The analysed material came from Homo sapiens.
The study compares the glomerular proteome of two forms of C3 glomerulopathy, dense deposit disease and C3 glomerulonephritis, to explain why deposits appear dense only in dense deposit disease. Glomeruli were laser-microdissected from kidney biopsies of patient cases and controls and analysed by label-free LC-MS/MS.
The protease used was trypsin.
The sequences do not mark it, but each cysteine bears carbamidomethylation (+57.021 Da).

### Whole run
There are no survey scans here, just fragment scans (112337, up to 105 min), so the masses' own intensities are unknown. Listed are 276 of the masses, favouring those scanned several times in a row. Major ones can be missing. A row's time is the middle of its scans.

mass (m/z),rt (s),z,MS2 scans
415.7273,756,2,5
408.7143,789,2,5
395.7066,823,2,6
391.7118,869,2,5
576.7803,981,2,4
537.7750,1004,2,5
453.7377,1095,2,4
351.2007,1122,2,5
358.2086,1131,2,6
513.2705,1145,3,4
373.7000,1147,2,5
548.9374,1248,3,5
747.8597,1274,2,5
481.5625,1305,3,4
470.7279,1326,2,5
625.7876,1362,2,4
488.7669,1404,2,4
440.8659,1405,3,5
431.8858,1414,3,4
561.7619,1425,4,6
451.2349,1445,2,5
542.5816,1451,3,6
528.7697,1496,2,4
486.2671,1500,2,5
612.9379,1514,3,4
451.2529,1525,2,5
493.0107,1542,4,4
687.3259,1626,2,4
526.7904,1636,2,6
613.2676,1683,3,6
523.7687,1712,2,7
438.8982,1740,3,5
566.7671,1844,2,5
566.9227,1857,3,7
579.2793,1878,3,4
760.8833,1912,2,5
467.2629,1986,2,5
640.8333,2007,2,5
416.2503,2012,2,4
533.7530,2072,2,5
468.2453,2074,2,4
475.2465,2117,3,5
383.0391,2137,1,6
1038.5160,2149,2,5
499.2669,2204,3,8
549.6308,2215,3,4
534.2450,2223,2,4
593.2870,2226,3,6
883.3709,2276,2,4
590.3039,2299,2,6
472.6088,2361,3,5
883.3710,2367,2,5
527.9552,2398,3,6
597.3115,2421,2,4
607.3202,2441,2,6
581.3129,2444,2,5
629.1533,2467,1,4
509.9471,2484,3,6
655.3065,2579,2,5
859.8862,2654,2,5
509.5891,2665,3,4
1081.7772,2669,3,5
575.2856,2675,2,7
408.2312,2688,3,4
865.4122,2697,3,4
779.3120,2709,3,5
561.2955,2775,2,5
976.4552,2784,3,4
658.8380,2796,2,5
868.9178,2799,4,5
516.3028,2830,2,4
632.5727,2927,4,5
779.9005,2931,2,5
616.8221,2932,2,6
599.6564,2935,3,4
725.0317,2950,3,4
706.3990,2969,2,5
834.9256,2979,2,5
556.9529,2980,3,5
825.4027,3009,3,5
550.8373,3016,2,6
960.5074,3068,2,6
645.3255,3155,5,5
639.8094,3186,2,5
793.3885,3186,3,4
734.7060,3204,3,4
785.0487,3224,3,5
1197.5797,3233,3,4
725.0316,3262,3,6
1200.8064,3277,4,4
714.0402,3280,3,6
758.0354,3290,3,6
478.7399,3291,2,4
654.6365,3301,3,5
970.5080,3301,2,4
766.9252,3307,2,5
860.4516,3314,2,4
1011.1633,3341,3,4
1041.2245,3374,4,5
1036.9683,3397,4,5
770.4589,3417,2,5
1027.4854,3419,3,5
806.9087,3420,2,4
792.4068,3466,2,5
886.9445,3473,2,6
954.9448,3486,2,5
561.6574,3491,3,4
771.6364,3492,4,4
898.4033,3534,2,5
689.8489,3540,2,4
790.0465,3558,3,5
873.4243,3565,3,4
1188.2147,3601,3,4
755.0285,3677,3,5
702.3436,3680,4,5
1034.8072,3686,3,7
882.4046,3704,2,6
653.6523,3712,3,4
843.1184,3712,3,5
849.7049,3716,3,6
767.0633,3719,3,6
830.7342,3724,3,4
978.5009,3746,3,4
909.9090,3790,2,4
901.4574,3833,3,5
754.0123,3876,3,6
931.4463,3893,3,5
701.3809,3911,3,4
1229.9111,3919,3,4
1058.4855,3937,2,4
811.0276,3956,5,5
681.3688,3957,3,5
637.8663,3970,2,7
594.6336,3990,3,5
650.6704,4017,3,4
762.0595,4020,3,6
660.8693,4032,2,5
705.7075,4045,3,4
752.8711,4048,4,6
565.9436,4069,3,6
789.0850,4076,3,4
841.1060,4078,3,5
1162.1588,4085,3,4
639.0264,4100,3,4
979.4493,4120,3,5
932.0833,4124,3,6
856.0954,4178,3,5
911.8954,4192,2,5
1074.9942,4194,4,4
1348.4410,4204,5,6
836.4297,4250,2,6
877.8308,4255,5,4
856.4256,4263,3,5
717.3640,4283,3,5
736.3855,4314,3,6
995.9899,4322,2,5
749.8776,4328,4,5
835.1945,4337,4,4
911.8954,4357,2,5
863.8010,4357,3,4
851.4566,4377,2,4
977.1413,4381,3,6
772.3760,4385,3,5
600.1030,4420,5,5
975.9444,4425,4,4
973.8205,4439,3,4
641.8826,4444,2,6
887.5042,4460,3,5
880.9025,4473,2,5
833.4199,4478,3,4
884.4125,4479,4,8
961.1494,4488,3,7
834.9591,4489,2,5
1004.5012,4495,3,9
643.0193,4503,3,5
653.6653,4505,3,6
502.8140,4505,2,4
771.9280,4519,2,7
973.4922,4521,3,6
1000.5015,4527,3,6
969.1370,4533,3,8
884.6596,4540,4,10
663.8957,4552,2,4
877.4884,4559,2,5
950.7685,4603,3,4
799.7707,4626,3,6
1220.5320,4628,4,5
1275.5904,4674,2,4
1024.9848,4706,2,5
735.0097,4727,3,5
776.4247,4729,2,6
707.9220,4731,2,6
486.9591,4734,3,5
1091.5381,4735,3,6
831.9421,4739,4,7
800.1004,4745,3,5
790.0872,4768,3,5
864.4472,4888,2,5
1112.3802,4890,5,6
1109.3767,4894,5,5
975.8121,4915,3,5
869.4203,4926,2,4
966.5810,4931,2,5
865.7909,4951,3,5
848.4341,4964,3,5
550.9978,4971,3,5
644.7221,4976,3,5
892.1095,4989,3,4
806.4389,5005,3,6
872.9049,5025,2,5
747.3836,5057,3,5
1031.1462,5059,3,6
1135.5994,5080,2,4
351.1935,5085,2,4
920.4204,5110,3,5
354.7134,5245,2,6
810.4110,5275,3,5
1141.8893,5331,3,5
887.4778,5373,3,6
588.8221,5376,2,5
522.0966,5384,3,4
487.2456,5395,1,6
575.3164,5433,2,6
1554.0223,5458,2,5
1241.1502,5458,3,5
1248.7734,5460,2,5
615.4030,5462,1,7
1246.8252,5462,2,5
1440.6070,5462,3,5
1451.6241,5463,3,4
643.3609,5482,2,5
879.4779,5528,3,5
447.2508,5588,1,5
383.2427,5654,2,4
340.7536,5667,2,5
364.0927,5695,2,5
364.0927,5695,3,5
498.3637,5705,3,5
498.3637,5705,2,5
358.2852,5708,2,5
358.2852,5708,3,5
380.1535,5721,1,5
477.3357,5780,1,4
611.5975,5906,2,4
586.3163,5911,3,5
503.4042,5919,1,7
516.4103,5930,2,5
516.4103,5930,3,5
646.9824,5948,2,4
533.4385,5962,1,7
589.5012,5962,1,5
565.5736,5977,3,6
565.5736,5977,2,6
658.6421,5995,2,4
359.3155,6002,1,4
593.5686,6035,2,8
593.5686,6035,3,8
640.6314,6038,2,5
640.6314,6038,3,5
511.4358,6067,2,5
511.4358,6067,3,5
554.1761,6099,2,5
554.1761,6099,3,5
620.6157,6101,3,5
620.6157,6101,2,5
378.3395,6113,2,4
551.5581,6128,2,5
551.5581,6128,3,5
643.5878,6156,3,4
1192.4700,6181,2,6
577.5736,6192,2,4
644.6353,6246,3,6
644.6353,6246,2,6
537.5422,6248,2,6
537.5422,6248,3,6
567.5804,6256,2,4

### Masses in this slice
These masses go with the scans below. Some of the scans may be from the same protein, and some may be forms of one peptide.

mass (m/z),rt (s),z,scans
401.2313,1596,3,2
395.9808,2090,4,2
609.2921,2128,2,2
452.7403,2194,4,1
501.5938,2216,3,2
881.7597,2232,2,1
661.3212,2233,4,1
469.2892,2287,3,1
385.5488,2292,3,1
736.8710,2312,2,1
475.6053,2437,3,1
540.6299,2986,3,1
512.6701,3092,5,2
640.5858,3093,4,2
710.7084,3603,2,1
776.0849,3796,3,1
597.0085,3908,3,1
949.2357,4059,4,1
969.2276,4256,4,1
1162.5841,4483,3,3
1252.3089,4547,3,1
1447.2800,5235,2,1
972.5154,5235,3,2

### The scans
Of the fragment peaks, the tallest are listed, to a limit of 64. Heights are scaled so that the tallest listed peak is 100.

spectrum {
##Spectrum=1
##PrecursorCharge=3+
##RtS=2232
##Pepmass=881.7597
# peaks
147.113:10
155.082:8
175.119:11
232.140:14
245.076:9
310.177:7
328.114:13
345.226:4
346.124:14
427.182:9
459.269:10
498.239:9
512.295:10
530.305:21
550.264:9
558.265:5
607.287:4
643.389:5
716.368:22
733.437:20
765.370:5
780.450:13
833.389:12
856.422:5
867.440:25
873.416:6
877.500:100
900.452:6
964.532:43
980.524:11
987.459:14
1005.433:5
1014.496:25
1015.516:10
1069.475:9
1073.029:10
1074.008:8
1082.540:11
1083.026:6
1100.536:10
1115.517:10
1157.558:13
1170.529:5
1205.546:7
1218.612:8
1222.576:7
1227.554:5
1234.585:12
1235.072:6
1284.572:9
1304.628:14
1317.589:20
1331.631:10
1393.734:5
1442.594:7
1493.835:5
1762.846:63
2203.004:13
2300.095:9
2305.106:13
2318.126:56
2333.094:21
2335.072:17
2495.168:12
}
Putative peptide: ARVANPSGNLTETYVQDRGDGMYK as its M+1 isotope
Posterior probability: 90%
Other possibilities: -
Fragment matches:
147.113  y1
310.177  y2
498.239  y4
512.295  b5
867.440  b9
980.524  b10
1015.516  b19++
1069.475  y9
1073.029  b20++
2305.106  a22
2333.094  b22

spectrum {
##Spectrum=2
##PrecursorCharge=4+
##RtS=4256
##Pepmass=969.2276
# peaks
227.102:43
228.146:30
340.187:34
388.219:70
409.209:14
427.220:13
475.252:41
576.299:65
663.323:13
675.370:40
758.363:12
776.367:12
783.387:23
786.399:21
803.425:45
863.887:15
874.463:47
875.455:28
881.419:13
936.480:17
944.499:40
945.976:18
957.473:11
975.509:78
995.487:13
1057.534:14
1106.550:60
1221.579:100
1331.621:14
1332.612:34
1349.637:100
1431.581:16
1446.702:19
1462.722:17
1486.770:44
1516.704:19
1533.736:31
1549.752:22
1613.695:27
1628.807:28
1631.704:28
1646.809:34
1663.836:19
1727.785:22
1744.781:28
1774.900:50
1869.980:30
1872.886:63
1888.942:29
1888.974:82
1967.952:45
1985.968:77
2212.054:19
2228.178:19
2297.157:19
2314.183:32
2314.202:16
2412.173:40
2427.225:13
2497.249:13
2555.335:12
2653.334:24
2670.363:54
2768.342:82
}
Putative peptide: RAPS[Phospho]VANVGSHCDLSLKIPEISIQDMTAQVTSPSGK
Posterior probability: 80%
Other possibilities: -
Fragment matches:
227.102  internal-PE
228.146  b2
340.187  internal-IPE
388.219  y4
427.220  internal-PEIS
475.252  y5
576.299  y6
675.370  y7
786.399  y8-NH3
803.425  y8
863.887  b16-H2O++
874.463  y9
944.499  b18-H3PO4++
975.509  y10
1057.534  b20-H3PO4++
1106.550  y11
1221.579  y12
1331.621  y13-H2O
1332.612  y13-NH3
1349.637  y13
1431.581  b13
1446.702  b14-H3PO4
1462.722  y14
1533.736  b15-H3PO4
1549.752  y15
1613.695  b15-H2O
1631.704  b15
1646.809  b16-H3PO4
1744.781  b16
1774.900  b17-H3PO4
1872.886  b17
1888.942  y18
1967.952  b18-H2O
1985.968  b18
2212.054  b20
2314.202  b22-H3PO4
2412.173  b22
2555.335  b24-H3PO4
2653.334  b24
2670.363  b25-H3PO4
2768.342  b25

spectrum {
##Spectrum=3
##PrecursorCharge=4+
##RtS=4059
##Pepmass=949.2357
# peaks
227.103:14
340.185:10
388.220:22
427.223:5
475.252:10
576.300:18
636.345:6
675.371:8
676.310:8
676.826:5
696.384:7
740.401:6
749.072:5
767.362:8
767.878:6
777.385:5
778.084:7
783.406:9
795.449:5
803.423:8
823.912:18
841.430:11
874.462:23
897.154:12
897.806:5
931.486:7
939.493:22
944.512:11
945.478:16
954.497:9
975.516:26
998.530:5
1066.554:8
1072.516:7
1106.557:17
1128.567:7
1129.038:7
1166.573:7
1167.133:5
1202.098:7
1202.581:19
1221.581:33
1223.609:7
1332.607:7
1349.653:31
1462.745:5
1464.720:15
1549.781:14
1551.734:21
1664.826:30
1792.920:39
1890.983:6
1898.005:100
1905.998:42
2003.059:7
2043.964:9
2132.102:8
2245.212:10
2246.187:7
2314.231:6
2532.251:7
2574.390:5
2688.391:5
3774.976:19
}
Putative peptide: RAPSVANVGSHCDLSLKIPEISIQDMTAQVTSPSGK
Posterior probability: 99%
Other possibilities: -
Fragment matches:
227.103  internal-PE
340.185  b7-NH3++
388.220  y4
427.223  internal-PEIS
475.252  y5
576.300  y6
675.371  y7
676.310  b13++
696.384  b7
749.072  b21+++
767.362  b15-H2O++
778.084  b22+++
795.449  b8
803.423  y8
823.912  b16-H2O++
874.462  y9
939.493  b10
944.512  b18-H2O++
975.516  y10
1066.554  b20++
1106.557  y11
1221.581  y12
1332.607  y13-NH3
1349.653  y13
1462.745  y14
1464.720  b14
1549.781  y15
1551.734  b15
1664.826  b16
1792.920  b17
1905.998  b18
2003.059  b19
2132.102  b20
2245.212  b21
2314.231  b22-H2O
2688.391  b25

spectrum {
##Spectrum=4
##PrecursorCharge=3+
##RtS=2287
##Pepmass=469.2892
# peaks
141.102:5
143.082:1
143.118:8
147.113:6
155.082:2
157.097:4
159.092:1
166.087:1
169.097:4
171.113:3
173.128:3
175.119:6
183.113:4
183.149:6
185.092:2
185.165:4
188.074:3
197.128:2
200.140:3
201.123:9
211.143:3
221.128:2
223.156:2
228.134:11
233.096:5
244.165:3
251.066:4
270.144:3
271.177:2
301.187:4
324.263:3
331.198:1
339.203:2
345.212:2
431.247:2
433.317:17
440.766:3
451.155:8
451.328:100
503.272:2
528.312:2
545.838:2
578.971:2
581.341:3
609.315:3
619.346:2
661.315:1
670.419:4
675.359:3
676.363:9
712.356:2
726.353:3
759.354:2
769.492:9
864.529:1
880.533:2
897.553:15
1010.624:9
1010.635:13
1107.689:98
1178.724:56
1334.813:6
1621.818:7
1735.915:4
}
Putative peptide: AGVAPLQVK[Methyl]VQGPK
Posterior probability: 90%
Other possibilities: -
Fragment matches:
141.102  internal-AP-CO
143.118  internal-VA-CO
147.113  y1
155.082  internal-GP
157.097  internal-GV
169.097  internal-AP
171.113  internal-VA
183.149  internal-PL-CO
200.140  a3
211.143  internal-PL
228.134  b3
244.165  y2
301.187  y3
339.203  internal-PLQ
440.766  y8-NH3++
528.312  y5
545.838  y10-NH3++
670.419  y6
769.492  y7
897.553  y8
1010.635  y9
1107.689  y10
1178.724  y11
1334.813  y13

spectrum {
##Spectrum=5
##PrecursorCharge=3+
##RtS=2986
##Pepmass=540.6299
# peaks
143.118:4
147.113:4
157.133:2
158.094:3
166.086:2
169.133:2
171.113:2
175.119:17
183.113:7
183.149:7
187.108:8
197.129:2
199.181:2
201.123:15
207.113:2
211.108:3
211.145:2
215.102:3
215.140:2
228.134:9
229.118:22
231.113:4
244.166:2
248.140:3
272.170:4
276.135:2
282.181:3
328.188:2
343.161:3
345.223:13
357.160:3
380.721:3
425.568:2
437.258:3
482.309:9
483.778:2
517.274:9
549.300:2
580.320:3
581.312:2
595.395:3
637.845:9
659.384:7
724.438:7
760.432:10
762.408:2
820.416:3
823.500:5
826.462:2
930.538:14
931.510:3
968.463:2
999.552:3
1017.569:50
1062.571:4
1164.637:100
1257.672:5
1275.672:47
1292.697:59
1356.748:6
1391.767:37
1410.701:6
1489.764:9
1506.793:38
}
Putative peptide: LDVQFSGLTK[Methyl]GDAVR
Posterior probability: 90%
Other possibilities: -
Fragment matches:
143.118  internal-GL-CO
158.094  y1-NH3
171.113  internal-GL
175.119  y1
187.108  internal-DV-CO
197.129  internal-LT-H2O
201.123  a2
211.108  b2-H2O
215.102  internal-DV
215.140  internal-LT
228.134  internal-VQ
229.118  b2
244.166  internal-TK[Methyl]
248.140  internal-QF-CO
276.135  internal-QF
328.188  b3
343.161  internal-DVQ
345.223  y3
380.721  y7++
437.258  y8++
517.274  y5
637.845  y12-H2O++
659.384  y6
760.432  y7
930.538  y9
999.552  y10-H2O
1017.569  y10
1164.637  y11
1292.697  y12
1391.767  y13
1489.764  y14-NH3
1506.793  y14

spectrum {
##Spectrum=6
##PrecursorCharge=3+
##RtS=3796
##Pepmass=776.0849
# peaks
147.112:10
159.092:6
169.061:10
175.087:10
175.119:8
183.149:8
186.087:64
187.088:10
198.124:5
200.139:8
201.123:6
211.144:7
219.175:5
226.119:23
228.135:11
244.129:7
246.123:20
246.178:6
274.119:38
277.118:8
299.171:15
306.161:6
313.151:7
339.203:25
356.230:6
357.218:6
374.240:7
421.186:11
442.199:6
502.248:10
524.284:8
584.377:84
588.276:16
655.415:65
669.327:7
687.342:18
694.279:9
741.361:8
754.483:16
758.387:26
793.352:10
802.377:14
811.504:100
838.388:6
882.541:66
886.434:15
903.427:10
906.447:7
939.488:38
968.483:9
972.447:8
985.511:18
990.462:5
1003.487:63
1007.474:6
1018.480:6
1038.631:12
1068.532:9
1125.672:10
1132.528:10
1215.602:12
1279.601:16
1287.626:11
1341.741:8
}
Putative peptide: ANLPQSFQVDTSK[Formyl]AGVAPLQVK
Posterior probability: 90%
Other possibilities: -
Fragment matches:
147.112  y1
169.061  b2-NH3
183.149  internal-LP-CO
186.087  b2
187.088  b2 isotope
198.124  internal-PQ-CO
200.139  internal-NL-CO
211.144  internal-LP
226.119  internal-PQ
228.135  internal-NL
244.129  internal-SK[Formyl]
246.178  y2
299.171  b3
313.151  internal-PQS
339.203  internal-LPQ
356.230  y3-H2O
357.218  y3-NH3
374.240  y3
524.284  b5
584.377  y5
588.276  internal-PQSFQ
655.415  y6
687.342  internal-PQSFQV
741.361  b7-NH3
754.483  y7
758.387  b7
811.504  y8
882.541  y9
886.434  b8
968.483  b9-NH3
985.511  b9
1038.631  y10
1125.672  y11
1341.741  y13

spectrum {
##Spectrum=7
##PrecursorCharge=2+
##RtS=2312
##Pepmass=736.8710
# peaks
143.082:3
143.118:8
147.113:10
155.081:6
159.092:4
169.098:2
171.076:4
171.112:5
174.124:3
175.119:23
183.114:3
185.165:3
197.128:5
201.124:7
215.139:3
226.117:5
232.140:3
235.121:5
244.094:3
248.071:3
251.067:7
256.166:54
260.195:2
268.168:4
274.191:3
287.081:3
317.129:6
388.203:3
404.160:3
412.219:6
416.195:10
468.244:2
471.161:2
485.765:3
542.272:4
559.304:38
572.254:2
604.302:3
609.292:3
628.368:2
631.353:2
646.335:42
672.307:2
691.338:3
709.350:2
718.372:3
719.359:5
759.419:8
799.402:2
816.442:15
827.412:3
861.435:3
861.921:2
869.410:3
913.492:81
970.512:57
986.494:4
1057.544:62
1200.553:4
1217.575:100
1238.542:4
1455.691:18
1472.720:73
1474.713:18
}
Putative peptide: VK[Formyl]CSGPGLSPGMVR
Posterior probability: 90%
Other possibilities: -
Fragment matches:
143.118  internal-GL-CO
155.081  internal-GP
171.112  internal-GL
175.119  y1
183.114  internal-LS-H2O
201.124  internal-LS
248.071  internal-CS
256.166  b2
268.168  internal-PGL
274.191  y2
317.129  internal-K[Formyl]C
388.203  a3
404.160  internal-K[Formyl]CS
416.195  b3
485.765  y10++
542.272  y5-NH3
559.304  y5
609.292  y12++
646.335  y6
759.419  y7
799.402  y8-NH3
816.442  y8
827.412  b8
913.492  y9
970.512  y10
1057.544  y11
1200.553  y12-NH3
1217.575  y12

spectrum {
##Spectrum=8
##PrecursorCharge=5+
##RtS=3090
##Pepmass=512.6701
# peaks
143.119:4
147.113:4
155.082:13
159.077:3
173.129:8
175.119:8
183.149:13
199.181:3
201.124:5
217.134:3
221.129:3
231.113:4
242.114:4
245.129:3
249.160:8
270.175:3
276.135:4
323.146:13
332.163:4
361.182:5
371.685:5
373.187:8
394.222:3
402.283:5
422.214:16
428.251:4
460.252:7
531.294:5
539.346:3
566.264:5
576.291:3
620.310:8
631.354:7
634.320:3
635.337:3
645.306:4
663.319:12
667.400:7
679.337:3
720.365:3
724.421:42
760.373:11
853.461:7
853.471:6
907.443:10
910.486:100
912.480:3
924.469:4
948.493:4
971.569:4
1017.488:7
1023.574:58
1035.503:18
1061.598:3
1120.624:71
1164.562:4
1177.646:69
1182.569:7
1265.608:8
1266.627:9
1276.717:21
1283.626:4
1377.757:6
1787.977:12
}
Putative peptide: GQHVPGSPFQFTVGPLGEGGAHKVR
Posterior probability: 99%
Other possibilities: -
Fragment matches:
155.082  internal-PG
173.129  internal-TV-CO
175.119  y1
201.124  internal-TV
217.134  internal-PF-CO
242.114  internal-PGS
245.129  internal-PF
270.175  y4++
276.135  internal-FQ
323.146  b3
332.163  b7++
371.685  b8-H2O++
373.187  internal-PFQ
394.222  a4
402.283  y3
422.214  b4
539.346  y4
576.291  b6
645.306  b7-H2O
663.319  b7
667.400  y6
720.365  b14++
724.421  y7
760.373  b8
853.461  y8
907.443  b9
910.486  y9
1017.488  b10-H2O
1023.574  y10
1035.503  b10
1120.624  y11
1164.562  b11-H2O
1177.646  y12
1182.569  b11
1265.608  b12-H2O
1276.717  y13
1283.626  b12
1377.757  y14

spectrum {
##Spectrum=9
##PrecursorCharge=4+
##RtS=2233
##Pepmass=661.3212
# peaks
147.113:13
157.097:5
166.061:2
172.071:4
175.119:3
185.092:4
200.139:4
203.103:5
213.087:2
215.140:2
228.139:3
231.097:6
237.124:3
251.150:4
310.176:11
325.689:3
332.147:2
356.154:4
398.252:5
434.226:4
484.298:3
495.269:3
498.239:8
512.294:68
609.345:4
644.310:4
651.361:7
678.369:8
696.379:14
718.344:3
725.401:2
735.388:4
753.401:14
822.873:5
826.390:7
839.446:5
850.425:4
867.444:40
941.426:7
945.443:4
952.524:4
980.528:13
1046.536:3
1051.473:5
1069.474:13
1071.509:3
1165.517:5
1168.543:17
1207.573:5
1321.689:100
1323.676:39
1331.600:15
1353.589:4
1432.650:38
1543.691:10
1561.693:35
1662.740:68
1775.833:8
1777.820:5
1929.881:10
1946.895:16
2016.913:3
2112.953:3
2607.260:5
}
Putative peptide: ARVANPSGNLTETYVQDRGDGMYK
Posterior probability: 98%
Other possibilities: -
Fragment matches:
147.113  y1
157.097  internal-PS-CO
172.071  internal-GN
185.092  internal-PS
203.103  internal-TE-CO
213.087  internal-TE-H2O
215.140  internal-LT
231.097  internal-TE
310.176  y2
332.147  internal-TET
356.154  internal-NPSG
398.252  b4
434.226  b9++
484.298  a5
495.269  b5-NH3
498.239  y4
512.294  b5
609.345  b6
678.369  b7-H2O
696.379  b7
725.401  a8
735.388  b8-H2O
753.401  b8
822.873  y14-H2O++
826.390  y7
839.446  a9
850.425  b9-NH3
867.444  b9
945.443  y16++
980.528  b10
1051.473  y9-H2O
1069.474  y9
1168.543  y10
1331.600  y11
1432.650  y12
1543.691  y13-H2O
1561.693  y13
1662.740  y14
1775.833  y15
1929.881  y17-NH3
1946.895  y17
2016.913  y18-NH3
2112.953  y19-H2O

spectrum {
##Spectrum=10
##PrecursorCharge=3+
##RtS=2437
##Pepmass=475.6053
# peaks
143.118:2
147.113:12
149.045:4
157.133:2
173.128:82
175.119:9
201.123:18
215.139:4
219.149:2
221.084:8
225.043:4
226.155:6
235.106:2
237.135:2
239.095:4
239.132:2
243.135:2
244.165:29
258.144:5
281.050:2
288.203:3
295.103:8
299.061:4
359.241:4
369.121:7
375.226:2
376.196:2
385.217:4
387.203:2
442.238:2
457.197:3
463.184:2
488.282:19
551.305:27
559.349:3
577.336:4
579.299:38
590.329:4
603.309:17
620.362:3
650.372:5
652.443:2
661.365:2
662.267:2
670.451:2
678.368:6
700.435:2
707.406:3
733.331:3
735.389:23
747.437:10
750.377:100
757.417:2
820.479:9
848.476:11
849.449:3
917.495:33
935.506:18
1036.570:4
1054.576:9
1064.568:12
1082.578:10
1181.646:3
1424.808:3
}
Putative peptide: LRN[Deamidated]GHVGISFVPK
Posterior probability: 90%
Other possibilities: -
Fragment matches:
147.113  y1
226.155  y2-H2O
244.165  y2
258.144  internal-GIS
385.217  b3
442.238  b4
551.305  a5
577.336  y5
579.299  b5
650.372  a6
678.368  b6
735.389  b7
747.437  y7
820.479  a8
848.476  b8
917.495  b9-H2O
935.506  b9
1054.576  a10
1064.568  b10-H2O
1082.578  b10
1181.646  b11
1424.808  prec

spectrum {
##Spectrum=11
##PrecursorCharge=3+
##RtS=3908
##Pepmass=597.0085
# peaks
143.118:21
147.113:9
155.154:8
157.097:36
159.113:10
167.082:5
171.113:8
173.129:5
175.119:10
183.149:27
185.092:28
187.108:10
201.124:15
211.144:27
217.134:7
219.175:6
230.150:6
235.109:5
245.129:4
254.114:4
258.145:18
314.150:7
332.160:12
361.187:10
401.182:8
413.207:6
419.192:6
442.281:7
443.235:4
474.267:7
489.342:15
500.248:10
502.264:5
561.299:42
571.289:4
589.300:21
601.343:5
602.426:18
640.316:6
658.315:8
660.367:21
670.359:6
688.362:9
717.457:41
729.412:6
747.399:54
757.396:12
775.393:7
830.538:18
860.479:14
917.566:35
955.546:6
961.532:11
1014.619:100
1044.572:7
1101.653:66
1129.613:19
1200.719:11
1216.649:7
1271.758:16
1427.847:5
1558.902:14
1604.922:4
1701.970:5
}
Putative peptide: SPFSVAVSPSLDLSK[Methyl]IK
Posterior probability: 70%
Other possibilities: SPFSVAVSPSLDLSKIK[Methyl] [15%]
Fragment matches (best match):
143.118  internal-VA-CO
147.113  y1
157.097  a2
159.113  internal-SV-CO
167.082  b2-H2O
171.113  internal-VA
173.129  internal-SL-CO
185.092  b2
187.108  internal-SV
201.124  internal-SL
217.134  internal-PF-CO
230.150  internal-SK[Methyl]
235.109  internal-FS
245.129  internal-PF
258.145  internal-SVA
314.150  b3-H2O
332.160  b3
401.182  b4-H2O
419.192  b4
489.342  y4
500.248  b5-H2O
502.264  internal-PFSVA
561.299  a6
571.289  b6-H2O
589.300  b6
602.426  y5
660.367  a7
670.359  b7-H2O
688.362  b7
717.457  y6
747.399  a8
757.396  b8-H2O
775.393  b8
830.538  y7
917.566  y8
1014.619  y9
1101.653  y10
1200.719  y11
1271.758  y12
1604.922  y15
1701.970  y16

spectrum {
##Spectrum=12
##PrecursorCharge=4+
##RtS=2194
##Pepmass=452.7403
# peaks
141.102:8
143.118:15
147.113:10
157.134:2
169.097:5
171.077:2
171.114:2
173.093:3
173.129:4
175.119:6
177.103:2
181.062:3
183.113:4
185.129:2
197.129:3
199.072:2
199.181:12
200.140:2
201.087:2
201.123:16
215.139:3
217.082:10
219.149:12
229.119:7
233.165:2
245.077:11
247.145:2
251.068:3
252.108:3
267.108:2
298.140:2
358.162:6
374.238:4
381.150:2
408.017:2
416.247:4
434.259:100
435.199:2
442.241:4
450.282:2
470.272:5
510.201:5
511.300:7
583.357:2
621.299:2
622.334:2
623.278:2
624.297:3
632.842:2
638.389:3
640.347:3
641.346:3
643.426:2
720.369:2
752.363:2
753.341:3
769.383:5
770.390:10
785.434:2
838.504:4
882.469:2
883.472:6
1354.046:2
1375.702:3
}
Putative peptide: FVPAEMGTHTVSVK[Methyl]YK
Posterior probability: 35%
Other possibilities: -
Fragment matches:
147.113  y1
219.149  a2
247.145  b2
632.842  y11++
638.389  y5
838.504  y7
1375.702  y12-H2O

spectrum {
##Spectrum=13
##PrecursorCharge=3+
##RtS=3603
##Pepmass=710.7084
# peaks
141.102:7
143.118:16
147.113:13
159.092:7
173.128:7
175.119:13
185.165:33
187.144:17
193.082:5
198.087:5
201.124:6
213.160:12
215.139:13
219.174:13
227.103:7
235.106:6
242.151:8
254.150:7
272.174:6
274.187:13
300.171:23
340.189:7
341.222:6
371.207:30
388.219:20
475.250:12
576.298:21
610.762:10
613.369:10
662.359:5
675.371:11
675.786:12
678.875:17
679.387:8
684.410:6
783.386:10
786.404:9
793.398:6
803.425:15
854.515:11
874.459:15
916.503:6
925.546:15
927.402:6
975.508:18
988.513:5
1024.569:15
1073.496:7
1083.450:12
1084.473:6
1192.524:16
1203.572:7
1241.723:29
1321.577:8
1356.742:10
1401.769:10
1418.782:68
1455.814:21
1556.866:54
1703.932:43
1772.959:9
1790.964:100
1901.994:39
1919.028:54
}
Compared with scan 3, the neutral mass is about 1663.81 Da lighter. Shared peaks include scan 3's y4, y5, y6, y7, y8, y9 and y10. Shifted by that mass: scan 3's b25 to 1024.569 (b9 here).
Putative peptide: KIPEISIQDMTAQVTSPSGK
Posterior probability: 90%
Other possibilities: -
Fragment matches:
147.113  y1
388.219  y4
475.250  y5
576.298  y6
675.371  y7
786.404  y8-NH3
803.425  y8
874.459  y9
975.508  y10
1024.569  b9
1203.572  y12-H2O

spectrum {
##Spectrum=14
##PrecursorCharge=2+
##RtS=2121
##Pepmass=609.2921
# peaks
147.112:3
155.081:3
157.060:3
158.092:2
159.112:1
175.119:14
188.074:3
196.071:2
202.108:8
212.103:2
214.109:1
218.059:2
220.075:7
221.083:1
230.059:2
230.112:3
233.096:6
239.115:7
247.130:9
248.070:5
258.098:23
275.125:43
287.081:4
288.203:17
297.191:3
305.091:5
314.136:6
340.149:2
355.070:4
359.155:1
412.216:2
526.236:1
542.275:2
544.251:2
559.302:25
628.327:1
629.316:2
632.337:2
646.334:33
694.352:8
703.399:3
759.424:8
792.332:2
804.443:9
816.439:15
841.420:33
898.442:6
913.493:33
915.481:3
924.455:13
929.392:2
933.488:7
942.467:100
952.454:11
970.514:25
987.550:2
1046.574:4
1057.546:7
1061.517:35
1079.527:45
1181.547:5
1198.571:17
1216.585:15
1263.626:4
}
Relative to scan 7, the neutral mass is about 255.16 Da lighter. Shared peaks include that scan's y1, y5, y6, y7, y8, y9, y10 and y11.
Putative peptide: CSGPGLSPGMVR
Posterior probability: 99%
Other possibilities: -
Fragment matches:
158.092  y1-NH3
175.119  y1
212.103  internal-GPG
220.075  a2
230.059  b2-H2O
248.070  b2
287.081  b3-H2O
305.091  b3
542.275  y5-NH3
559.302  y5
628.327  y6-H2O
646.334  y6
759.424  y7
816.439  y8
913.493  y9
970.514  y10
1057.546  y11

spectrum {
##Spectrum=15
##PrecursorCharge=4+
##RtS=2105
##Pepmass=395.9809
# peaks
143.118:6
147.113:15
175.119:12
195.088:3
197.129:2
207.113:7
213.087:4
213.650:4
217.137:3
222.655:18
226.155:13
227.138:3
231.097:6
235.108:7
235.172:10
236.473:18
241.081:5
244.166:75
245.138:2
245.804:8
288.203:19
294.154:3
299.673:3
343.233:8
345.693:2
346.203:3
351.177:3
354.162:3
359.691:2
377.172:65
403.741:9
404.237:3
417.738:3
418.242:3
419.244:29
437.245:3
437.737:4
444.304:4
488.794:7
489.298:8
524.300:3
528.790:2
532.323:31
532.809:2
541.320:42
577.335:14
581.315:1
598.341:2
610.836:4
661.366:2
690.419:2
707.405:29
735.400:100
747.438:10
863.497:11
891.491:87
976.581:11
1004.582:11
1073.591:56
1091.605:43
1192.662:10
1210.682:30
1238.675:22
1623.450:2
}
Against scan 10, this peptide measures about 156.10 Da heavier. Shared peaks include that scan's y1, y2, y5 and y7. Moved by the same mass: scan 10's b3 to 541.320 (b4 here), b4 to 598.341 (b5 here), b5 to 735.400 (b6 here), b7 to 891.491 (b8 here), b8 to 1004.582 (b9 here).
Putative peptide: RLRN[Deamidated]GHVGISFVPK
Posterior probability: 90%
Other possibilities: RLR[Deamidated]NGHVGISFVPK [5%]
Fragment matches (best match):
147.113  y1
195.088  internal-GH
197.129  internal-VP
207.113  internal-SF-CO
213.650  b3++
226.155  y2-H2O
227.138  y2-NH3
235.108  internal-SF
244.166  y2
245.804  b6+++
294.154  internal-GHV
299.673  b5++
343.233  y3
351.177  internal-GHVG
359.691  b6-NH3++
417.738  b7++
418.242  b7++ isotope
437.245  b8-H2O++
437.737  b8-NH3++
541.320  b4
577.335  y5
581.315  b5-NH3
598.341  b5
610.836  b11-H2O++
690.419  y6
707.405  a6
735.400  b6
747.438  y7
863.497  a8
891.491  b8
976.581  a9
1004.582  b9
1073.591  b10-H2O
1091.605  b10
1210.682  a11
1238.675  b11

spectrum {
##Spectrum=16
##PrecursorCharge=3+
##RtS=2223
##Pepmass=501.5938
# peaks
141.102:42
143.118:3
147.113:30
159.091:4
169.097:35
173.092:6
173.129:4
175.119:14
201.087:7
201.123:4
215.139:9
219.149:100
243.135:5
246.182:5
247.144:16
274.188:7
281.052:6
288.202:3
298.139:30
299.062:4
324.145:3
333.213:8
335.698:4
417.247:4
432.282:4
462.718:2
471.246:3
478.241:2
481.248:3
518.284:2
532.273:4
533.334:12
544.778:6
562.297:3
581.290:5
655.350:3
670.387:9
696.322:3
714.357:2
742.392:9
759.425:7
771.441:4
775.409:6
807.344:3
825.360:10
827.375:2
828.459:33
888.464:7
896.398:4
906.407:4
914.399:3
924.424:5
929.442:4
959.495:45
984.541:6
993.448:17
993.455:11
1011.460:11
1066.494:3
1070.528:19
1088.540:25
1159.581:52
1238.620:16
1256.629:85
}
Putative peptide: FVPAEMGTHTVSVK
Posterior probability: 99%
Other possibilities: -
Fragment matches:
141.102  internal-PA-CO
147.113  y1
169.097  internal-PA
173.092  internal-AE-CO
173.129  internal-TV-CO
201.087  internal-AE
201.123  internal-TV
219.149  a2
246.182  y2
247.144  b2
298.139  internal-PAE
333.213  y3
335.698  y6++
432.282  y4
471.246  y9-H2O++
533.334  y5
544.778  y10++
670.387  y6
771.441  y7
828.459  y8
959.495  y9
1070.528  y10-H2O
1088.540  y10
1159.581  y11
1238.620  y12-H2O
1256.629  y12

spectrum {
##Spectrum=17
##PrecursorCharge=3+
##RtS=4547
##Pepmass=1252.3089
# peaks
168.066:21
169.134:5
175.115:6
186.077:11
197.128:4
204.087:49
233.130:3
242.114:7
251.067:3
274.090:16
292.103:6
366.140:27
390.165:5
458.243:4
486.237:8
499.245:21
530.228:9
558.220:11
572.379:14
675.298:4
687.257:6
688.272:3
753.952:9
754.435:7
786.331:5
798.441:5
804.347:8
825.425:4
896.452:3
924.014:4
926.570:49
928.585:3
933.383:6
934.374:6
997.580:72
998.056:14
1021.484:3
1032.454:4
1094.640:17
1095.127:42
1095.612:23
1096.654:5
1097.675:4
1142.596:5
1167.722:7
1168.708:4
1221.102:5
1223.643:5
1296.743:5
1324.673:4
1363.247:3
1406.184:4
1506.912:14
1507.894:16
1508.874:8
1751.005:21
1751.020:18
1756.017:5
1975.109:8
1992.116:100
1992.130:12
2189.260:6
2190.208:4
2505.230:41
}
Putative peptide: EEGPYEVEVTYDGVPVPGSPFPLEAVAPTKPSK[Acetyl]VK
Posterior probability: 25%
Other possibilities: EEGPYEVEVTYDGVPVPGSPFPLEAVAPTK[Acetyl]PSKVK [10%]
Fragment matches (best match):
242.114  internal-PGS
390.165  internal-PYE
486.237  internal-PGSPF
558.220  b5-H2O
687.257  b6-H2O
753.952  y14++
786.331  b7-H2O
804.347  b7
926.570  y8
933.383  b8
1032.454  b9
1094.640  y21++
1096.654  y10
1167.722  y11
1296.743  y12
1506.912  y14
1751.005  y16
1975.109  y19-NH3
1992.116  y19

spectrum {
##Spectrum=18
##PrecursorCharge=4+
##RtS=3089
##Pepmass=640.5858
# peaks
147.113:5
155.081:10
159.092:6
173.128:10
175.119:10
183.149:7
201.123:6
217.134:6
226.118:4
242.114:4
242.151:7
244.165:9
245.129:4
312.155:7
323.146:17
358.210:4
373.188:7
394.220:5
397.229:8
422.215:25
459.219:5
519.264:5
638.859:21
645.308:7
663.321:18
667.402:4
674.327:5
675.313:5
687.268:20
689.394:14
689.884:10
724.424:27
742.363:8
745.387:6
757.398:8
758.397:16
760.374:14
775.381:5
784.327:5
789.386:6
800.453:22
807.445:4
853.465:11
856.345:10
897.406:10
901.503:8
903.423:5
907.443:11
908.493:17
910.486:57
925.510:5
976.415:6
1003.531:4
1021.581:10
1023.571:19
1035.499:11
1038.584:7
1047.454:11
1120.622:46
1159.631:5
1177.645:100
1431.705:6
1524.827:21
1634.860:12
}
The same neutral mass as scan 8, at another charge and at about the same time. Recurring here: that scan's y1, y6, y7, y8, y9, y10, y11 and y12.
Putative peptide: GQHVPGSPFQFTVGPLGEGGAHKVR
Posterior probability: 99%
Other possibilities: -
Fragment matches:
155.081  internal-PG
173.128  internal-TV-CO
175.119  y1
201.123  internal-TV
217.134  internal-PF-CO
242.114  internal-PGS
245.129  internal-PF
323.146  b3
373.188  internal-PFQ
394.220  a4
422.215  b4
519.264  b5
638.859  y13++
645.308  b7-H2O
663.321  b7
667.402  y6
724.424  y7
742.363  b8-H2O
760.374  b8
853.465  y8
907.443  b9
910.486  y9
1023.571  y10
1035.499  b10
1120.622  y11
1159.631  y12-H2O
1177.645  y12
1524.827  y15

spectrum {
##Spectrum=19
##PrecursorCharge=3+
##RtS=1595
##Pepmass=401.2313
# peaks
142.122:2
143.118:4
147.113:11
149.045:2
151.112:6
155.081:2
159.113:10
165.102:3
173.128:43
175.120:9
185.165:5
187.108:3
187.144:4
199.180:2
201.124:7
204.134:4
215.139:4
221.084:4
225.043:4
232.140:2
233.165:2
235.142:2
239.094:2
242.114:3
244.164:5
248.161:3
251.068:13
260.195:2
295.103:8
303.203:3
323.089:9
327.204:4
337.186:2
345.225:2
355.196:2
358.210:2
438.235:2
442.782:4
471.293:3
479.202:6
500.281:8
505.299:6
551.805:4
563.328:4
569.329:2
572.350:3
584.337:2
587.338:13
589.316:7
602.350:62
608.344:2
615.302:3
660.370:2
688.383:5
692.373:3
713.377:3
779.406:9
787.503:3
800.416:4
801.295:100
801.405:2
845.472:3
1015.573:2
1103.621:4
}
Putative peptide: VSGLGEK[Methyl]VDVGK
Posterior probability: 30%
Other possibilities: -
Fragment matches:
147.113  y1
159.113  a2
187.108  b2
204.134  y2
303.203  y3
551.805  y11++
845.472  y8
1015.573  y10

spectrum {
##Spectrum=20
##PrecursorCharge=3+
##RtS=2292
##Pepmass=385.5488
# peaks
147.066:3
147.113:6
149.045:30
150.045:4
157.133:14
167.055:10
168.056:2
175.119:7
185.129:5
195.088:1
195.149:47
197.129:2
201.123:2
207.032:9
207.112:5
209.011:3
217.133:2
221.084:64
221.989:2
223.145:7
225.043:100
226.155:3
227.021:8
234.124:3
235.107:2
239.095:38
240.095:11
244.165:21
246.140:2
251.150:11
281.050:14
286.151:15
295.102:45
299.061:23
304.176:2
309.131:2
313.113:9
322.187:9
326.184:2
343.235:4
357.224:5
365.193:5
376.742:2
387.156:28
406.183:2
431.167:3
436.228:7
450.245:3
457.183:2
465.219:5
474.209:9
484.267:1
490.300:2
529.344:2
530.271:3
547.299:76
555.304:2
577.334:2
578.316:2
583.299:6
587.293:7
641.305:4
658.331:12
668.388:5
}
Against scan 10, the neutral mass is about 270.17 Da lighter. The peaks in common include scan 10's y1, y2 and y5. Shifted by that mass: that scan's b5 to 309.131 (b3 here), b7 to 465.219 (b5 here).
Putative peptide: NGHVGISFVPK
Posterior probability: 90%
Other possibilities: -
Fragment matches:
147.113  y1
226.155  y2-H2O
244.165  y2
309.131  b3
343.235  y3
465.219  b5
490.300  y4
577.334  y5

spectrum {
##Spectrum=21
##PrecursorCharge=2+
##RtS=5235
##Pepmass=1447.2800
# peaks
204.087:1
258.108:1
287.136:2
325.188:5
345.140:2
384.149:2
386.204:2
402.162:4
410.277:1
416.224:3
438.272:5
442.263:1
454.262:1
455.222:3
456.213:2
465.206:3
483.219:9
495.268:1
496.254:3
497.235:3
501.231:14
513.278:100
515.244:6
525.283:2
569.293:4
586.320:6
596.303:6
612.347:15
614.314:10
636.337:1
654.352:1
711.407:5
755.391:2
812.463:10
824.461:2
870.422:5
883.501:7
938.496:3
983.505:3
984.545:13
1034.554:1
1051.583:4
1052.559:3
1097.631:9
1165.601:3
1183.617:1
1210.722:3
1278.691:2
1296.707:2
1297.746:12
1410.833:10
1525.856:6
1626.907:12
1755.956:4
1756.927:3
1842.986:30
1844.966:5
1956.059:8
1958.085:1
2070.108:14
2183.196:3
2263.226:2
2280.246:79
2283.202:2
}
Putative peptide: VGSAADIPINISETDLSLLTATVVPPSGR
Posterior probability: 99%
Other possibilities: -
Fragment matches:
258.108  internal-AAD
287.136  internal-GSAA
325.188  internal-PIN
345.140  internal-SAAD
386.204  b5
416.224  y4
438.272  internal-IPIN
483.219  b6-H2O
495.268  y5-H2O
496.254  y5-NH3
501.231  b6
513.278  y5
586.320  a7
596.303  b7-H2O
612.347  y6
614.314  b7
812.463  y8
883.501  y9
938.496  b10
984.545  y10
1034.554  b11-NH3
1051.583  b11
1097.631  y11
1210.722  y12
1297.746  y13
1410.833  y14
1525.856  y15
1626.907  y16
1755.956  y17
1842.986  y18
1956.059  y19
2070.108  y20
2183.196  y21
2263.226  y22-NH3
2280.246  y22

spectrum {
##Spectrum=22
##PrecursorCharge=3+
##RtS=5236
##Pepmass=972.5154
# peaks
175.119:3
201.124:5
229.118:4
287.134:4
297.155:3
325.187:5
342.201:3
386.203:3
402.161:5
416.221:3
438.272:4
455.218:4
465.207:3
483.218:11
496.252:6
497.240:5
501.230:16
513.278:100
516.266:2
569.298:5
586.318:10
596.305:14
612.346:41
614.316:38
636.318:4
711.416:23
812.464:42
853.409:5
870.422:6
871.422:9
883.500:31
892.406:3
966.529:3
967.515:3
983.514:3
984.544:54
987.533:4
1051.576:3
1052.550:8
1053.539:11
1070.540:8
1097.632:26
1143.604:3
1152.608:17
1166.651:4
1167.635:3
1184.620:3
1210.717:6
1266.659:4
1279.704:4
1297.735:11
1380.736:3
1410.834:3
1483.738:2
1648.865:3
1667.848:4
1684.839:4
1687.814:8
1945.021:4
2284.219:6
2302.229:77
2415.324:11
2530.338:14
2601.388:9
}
Against scan 21, this peptide measures about 21.98 Da heavier. Shared peaks include that scan's y5, y6, y8, y9, y10, y11, y12 and y14. Moved by the same mass: scan 21's y22 to 2302.229.
Putative peptide: VGSAADIPINISETDLSLLTATVVPPSGR + a sodium ion in place of a proton (+21.982 Da) (site open)
Posterior probability: 90%
Other possibilities: -
Fragment matches:
175.119  y1
201.124  internal-IS
229.118  internal-DI
287.134  internal-GSAA
297.155  b4-H2O
325.187  internal-PIN
386.203  b5
416.221  y4
438.272  internal-IPIN
483.218  b6-H2O
496.252  y5-NH3
501.230  b6
513.278  y5
586.318  a7
596.305  b7-H2O
612.346  y6
614.316  b7
711.416  y7
812.464  y8
883.500  y9
967.515  y10-NH3
984.544  y10
1051.576  b11
1097.632  y11
1210.717  y12
1410.834  y14
1687.814  b17-H2O
2284.219  y22-H2O
2302.229  y22
2415.324  y23
2530.338  y24
2601.388  y25

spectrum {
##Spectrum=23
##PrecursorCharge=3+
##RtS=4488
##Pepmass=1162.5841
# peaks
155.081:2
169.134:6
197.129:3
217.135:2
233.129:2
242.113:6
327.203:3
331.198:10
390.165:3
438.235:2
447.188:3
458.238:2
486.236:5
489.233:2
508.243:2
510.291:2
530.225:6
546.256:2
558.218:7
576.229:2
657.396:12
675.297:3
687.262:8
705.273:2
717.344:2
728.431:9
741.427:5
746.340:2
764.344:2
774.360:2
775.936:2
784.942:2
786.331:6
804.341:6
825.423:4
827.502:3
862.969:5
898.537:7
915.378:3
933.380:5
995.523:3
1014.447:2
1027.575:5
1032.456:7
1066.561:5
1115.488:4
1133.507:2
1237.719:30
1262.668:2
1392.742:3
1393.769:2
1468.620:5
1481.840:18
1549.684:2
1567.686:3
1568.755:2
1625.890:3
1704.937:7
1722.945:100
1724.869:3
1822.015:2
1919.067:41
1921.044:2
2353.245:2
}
Putative peptide: EEGPYEVEVTYDGVPVPGSPFPLEAVAPTKPSK
Posterior probability: 99%
Other possibilities: -
Fragment matches:
155.081  internal-GP
169.134  internal-VP-CO
197.129  internal-VP
242.113  internal-PGS
327.203  internal-PTK
331.198  y3
390.165  internal-PYE
438.235  internal-PVPGS
447.188  internal-EGPY
486.236  internal-PGSPF
489.233  internal-PYEV
510.291  internal-PLEAV
558.218  b5-H2O
576.229  b5
657.396  y6
687.262  b6-H2O
705.273  b6
717.344  internal-PYEVEV
728.431  y7
741.427  y14++
775.936  y15-H2O++
784.942  y15++
786.331  b7-H2O
804.341  b7
827.502  y8
898.537  y9
915.378  b8-H2O
933.380  b8
1014.447  b9-H2O
1027.575  y10
1032.456  b9
1115.488  b10-H2O
1133.507  b10
1237.719  y12
1468.620  b13
1481.840  y14
1549.684  b14-H2O
1567.686  b14
1625.890  y16
1704.937  y17-H2O
1722.945  y17
1822.015  y18
1919.067  y19
2353.245  y23

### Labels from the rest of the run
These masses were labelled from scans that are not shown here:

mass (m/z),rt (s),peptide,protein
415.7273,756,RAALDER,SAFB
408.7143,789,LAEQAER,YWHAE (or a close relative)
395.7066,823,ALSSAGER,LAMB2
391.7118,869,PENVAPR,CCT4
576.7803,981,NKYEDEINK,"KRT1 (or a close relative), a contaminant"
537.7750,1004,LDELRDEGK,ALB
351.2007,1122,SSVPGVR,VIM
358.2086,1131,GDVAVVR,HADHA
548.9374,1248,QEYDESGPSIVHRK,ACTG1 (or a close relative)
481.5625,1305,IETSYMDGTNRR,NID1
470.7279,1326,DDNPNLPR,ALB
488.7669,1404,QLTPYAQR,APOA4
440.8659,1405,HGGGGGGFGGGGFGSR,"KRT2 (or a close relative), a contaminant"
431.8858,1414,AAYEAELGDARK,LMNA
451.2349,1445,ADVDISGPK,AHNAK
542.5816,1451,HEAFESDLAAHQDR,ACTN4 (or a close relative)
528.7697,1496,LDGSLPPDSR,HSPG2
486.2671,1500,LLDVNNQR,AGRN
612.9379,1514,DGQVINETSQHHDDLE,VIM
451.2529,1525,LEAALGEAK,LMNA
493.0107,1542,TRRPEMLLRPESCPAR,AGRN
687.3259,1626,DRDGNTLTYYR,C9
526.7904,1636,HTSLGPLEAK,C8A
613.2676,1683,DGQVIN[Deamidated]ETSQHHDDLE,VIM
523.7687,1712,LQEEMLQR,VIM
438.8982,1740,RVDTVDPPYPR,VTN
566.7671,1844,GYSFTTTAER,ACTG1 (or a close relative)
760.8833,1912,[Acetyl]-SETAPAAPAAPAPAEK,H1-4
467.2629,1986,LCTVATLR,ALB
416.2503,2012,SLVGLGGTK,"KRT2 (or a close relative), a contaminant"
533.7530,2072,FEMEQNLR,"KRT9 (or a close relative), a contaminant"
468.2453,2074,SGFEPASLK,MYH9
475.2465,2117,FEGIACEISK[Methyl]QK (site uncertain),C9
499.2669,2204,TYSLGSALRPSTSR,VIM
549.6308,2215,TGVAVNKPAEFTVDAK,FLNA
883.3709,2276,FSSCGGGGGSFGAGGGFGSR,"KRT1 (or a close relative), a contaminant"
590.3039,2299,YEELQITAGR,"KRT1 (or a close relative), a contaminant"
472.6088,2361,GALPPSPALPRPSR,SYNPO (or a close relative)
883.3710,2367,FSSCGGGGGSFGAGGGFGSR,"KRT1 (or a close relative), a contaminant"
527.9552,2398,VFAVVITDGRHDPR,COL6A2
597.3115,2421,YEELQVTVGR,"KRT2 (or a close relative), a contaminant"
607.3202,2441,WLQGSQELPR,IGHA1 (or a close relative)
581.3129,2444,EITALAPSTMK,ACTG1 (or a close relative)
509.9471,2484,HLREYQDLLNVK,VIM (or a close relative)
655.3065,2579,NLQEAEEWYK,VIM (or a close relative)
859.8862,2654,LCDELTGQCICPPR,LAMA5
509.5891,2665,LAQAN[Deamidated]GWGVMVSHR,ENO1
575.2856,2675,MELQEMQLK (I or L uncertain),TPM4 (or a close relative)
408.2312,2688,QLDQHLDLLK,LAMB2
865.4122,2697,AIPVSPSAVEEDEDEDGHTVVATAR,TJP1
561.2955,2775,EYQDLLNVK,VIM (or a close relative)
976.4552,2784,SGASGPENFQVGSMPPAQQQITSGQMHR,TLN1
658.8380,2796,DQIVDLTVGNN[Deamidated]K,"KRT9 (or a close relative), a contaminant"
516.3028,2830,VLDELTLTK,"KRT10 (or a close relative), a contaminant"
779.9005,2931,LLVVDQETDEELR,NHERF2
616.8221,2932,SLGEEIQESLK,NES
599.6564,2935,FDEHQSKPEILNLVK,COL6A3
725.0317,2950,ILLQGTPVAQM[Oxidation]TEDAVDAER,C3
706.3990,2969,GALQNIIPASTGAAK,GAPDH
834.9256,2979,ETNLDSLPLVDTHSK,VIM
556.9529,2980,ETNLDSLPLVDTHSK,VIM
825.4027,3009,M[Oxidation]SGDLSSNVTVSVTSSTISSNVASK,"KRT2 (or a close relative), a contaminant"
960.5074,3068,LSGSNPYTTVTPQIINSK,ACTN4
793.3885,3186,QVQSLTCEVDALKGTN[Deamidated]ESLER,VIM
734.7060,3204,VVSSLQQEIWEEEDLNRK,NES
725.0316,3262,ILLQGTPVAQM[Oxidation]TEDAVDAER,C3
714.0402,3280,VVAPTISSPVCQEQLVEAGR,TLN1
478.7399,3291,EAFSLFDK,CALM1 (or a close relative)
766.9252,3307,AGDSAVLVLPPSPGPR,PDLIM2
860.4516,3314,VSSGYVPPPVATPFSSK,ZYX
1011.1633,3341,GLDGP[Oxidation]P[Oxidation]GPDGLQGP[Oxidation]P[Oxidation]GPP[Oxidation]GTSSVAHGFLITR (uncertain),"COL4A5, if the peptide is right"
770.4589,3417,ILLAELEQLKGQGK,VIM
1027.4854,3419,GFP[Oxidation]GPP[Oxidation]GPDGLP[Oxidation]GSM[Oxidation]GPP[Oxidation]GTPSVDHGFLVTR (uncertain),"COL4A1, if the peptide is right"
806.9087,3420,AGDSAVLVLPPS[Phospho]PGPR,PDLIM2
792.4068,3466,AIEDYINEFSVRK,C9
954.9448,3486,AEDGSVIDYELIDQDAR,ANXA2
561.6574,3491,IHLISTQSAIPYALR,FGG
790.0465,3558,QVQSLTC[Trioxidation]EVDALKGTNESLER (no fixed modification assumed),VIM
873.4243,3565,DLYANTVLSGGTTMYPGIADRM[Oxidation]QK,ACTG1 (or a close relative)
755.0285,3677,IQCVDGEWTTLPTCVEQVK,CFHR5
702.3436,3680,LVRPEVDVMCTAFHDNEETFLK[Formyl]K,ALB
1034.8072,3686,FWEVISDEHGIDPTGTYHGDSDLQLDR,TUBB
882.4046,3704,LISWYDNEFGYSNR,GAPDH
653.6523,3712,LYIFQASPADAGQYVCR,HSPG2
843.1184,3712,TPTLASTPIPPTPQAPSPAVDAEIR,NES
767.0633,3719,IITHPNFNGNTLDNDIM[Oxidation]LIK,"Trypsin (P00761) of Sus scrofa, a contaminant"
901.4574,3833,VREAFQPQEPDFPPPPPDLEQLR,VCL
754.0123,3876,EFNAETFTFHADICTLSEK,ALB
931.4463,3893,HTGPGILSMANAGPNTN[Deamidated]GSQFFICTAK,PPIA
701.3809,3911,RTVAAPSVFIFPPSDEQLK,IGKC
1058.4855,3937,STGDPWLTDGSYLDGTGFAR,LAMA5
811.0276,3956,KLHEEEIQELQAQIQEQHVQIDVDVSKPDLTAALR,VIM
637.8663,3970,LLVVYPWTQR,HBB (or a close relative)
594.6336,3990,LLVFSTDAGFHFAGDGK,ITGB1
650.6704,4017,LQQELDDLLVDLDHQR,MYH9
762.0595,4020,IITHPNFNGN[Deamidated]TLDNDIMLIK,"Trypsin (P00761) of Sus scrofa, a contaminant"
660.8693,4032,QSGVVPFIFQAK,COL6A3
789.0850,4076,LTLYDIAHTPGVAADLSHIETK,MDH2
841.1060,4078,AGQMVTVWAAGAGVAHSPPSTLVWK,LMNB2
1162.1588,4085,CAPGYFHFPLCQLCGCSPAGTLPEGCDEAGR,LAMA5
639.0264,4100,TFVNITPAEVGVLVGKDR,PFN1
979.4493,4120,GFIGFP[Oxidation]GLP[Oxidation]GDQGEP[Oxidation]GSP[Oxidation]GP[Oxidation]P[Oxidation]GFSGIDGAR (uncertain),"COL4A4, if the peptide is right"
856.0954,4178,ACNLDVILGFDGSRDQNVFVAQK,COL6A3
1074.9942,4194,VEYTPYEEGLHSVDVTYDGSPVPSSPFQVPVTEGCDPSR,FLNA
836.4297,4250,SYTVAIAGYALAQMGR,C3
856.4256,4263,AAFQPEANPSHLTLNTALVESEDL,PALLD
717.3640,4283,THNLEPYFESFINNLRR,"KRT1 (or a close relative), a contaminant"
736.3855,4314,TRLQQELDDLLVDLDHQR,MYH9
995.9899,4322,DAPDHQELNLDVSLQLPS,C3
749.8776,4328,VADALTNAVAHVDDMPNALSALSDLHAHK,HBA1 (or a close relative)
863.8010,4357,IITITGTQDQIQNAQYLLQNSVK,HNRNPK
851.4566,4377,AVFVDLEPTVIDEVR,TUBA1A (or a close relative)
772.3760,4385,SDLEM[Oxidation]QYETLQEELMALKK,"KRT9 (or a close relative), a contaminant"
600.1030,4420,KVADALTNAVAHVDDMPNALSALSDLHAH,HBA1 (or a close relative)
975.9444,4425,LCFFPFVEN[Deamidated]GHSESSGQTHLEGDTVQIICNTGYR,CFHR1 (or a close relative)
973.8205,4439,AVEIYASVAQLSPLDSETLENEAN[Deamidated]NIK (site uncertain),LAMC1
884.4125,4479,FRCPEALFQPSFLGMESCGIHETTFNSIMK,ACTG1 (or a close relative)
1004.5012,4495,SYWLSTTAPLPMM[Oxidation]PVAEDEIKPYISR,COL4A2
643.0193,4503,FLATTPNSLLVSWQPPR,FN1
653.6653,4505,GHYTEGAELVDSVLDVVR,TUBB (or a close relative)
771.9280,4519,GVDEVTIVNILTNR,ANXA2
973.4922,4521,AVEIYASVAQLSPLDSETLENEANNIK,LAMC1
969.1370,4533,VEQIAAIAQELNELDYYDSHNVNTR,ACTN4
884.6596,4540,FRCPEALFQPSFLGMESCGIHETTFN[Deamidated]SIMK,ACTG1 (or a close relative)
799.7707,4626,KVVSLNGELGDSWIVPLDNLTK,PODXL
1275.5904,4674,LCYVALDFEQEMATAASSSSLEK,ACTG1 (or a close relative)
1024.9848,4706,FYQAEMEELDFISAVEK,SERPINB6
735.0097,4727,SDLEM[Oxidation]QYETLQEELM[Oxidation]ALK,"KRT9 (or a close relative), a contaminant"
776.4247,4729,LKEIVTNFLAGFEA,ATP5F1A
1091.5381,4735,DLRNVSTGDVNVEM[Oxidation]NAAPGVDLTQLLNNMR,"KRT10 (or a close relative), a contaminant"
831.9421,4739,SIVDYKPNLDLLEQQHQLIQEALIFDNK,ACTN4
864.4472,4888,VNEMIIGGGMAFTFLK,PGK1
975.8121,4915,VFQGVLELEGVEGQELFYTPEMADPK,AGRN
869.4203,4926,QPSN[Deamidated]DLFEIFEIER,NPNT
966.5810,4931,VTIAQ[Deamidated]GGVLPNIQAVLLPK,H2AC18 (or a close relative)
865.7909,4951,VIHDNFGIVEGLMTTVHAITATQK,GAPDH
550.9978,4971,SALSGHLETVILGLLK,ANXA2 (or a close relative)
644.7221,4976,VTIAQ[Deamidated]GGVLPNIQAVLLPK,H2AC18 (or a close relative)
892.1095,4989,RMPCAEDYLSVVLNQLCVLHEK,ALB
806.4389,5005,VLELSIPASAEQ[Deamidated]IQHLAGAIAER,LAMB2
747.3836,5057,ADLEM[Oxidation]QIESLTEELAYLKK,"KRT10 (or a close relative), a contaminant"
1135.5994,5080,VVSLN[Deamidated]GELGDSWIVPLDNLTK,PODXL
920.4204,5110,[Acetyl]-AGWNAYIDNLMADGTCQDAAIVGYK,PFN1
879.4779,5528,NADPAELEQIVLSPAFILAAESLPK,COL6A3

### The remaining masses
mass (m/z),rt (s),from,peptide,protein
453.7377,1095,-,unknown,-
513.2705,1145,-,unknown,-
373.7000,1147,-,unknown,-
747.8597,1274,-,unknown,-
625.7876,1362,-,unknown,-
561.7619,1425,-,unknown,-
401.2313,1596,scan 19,VSGLGEK[Methyl]VDVGK (only a guess),"FLNA, if the peptide is right"
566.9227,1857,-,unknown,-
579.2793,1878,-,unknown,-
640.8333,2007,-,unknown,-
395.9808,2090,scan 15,RLRN[Deamidated]GHVGISFVPK (site uncertain),FLNA
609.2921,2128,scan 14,CSGPGLSPGMVR,FLNA
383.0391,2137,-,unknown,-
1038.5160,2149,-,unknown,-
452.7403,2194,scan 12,FVPAEMGTHTVSVK[Methyl]YK (only a guess),"FLNA, if the peptide is right"
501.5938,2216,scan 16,FVPAEMGTHTVSVK,FLNA
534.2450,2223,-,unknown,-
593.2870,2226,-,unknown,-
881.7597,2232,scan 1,ARVANPSGNLTETYVQDRGDGMYK as its M+1 isotope,FLNA
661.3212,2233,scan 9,ARVANPSGNLTETYVQDRGDGMYK,FLNA
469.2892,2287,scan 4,AGVAPLQVK[Methyl]VQGPK,FLNA
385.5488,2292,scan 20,NGHVGISFVPK,FLNA
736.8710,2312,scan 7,VK[Formyl]CSGPGLSPGMVR,FLNA
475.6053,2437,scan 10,LRN[Deamidated]GHVGISFVPK,FLNA
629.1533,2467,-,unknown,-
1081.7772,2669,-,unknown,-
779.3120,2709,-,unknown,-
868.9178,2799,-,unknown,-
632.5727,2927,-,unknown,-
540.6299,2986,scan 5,LDVQFSGLTK[Methyl]GDAVR,FLNA
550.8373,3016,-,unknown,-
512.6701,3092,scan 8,GQHVPGSPFQFTVGPLGEGGAHKVR,FLNA (or a close relative)
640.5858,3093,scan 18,GQHVPGSPFQFTVGPLGEGGAHKVR,FLNA (or a close relative)
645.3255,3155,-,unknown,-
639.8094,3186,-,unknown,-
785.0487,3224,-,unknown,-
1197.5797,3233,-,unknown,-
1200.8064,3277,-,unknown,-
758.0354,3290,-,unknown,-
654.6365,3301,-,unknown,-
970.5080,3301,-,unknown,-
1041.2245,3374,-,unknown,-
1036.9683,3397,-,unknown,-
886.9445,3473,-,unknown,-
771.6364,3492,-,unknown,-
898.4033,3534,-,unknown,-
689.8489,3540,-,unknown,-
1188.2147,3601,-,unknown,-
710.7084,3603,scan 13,KIPEISIQDMTAQVTSPSGK,FLNA
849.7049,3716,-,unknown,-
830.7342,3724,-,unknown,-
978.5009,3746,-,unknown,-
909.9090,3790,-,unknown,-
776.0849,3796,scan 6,ANLPQSFQVDTSK[Formyl]AGVAPLQVK,FLNA
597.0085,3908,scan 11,SPFSVAVSPSLDLSK[Methyl]IK (site uncertain),FLNA
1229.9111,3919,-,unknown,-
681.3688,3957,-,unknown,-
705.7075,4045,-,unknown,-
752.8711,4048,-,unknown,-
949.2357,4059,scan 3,RAPSVANVGSHCDLSLKIPEISIQDMTAQVTSPSGK,FLNA
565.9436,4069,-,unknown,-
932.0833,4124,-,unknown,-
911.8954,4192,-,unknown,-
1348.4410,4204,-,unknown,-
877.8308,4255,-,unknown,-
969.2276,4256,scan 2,RAPS[Phospho]VANVGSHCDLSLKIPEISIQDMTAQVTSPSGK (uncertain),"FLNA, if the peptide is right"
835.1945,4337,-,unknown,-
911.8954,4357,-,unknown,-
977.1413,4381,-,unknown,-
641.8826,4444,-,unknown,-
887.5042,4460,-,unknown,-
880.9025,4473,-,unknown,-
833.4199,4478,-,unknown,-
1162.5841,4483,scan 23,EEGPYEVEVTYDGVPVPGSPFPLEAVAPTKPSK,FLNA
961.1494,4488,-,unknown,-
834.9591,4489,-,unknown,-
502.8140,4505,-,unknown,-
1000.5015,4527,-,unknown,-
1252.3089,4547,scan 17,EEGPYEVEVTYDGVPVPGSPFPLEAVAPTKPSK[Acetyl]VK (only a guess),"FLNA, if the peptide is right"
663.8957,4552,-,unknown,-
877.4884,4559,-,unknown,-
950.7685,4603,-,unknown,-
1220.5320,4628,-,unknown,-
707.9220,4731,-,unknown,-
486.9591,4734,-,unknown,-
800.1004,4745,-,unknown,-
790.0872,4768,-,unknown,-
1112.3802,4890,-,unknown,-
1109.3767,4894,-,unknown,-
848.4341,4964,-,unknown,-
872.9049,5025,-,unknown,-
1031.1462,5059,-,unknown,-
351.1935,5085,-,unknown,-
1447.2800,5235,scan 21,VGSAADIPINISETDLSLLTATVVPPSGR,FLNA
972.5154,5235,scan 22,VGSAADIPINISETDLSLLTATVVPPSGR with a sodium ion in place of a proton (+21.982 Da) (unlocalised),FLNA
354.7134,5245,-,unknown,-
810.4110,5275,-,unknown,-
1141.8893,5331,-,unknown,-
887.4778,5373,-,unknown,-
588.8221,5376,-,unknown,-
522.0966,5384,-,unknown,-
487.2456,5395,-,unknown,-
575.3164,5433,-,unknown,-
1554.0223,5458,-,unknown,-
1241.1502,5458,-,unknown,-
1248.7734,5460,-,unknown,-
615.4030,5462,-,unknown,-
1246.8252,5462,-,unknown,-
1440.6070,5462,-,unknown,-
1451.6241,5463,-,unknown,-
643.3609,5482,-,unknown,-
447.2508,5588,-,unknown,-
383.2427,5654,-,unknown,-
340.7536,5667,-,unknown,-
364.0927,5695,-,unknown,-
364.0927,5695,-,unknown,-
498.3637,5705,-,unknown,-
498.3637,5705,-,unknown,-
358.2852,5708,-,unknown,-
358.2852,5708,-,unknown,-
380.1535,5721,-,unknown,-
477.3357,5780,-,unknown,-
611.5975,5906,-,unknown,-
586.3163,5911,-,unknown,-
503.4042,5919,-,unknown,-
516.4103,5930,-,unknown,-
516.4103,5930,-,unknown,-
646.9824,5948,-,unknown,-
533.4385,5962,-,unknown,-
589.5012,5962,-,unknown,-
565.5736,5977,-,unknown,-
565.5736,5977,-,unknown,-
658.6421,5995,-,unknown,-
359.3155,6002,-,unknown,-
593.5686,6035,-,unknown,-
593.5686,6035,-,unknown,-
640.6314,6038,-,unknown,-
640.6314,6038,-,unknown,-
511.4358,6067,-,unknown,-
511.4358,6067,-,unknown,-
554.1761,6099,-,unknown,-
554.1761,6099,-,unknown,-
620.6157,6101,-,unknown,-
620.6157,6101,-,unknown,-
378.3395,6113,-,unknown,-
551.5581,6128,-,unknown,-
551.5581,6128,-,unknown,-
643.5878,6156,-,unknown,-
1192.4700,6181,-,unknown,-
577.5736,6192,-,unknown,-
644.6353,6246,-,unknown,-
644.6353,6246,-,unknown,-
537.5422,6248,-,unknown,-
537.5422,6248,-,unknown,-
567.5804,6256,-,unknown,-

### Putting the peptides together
- Scans 1, 3, 4, 5, 6, 7, 8, 9, 10, 11, 13, 14, 15, 16, 18, 20, 21, 22 and 23: 16 peptides of Filamin-A (FLNA, P21333). These scans cover residues 907-921, 959-975, 1037-1069, 1295-1318, 1451-1491, 1965-1993, 2001-2014, 2149-2184, 2202-2215 and 2218-2242 of its 2647 residues. 1 of the peptides could also come from a close relative. Scans 2, 12, 17 and 19 may belong here too.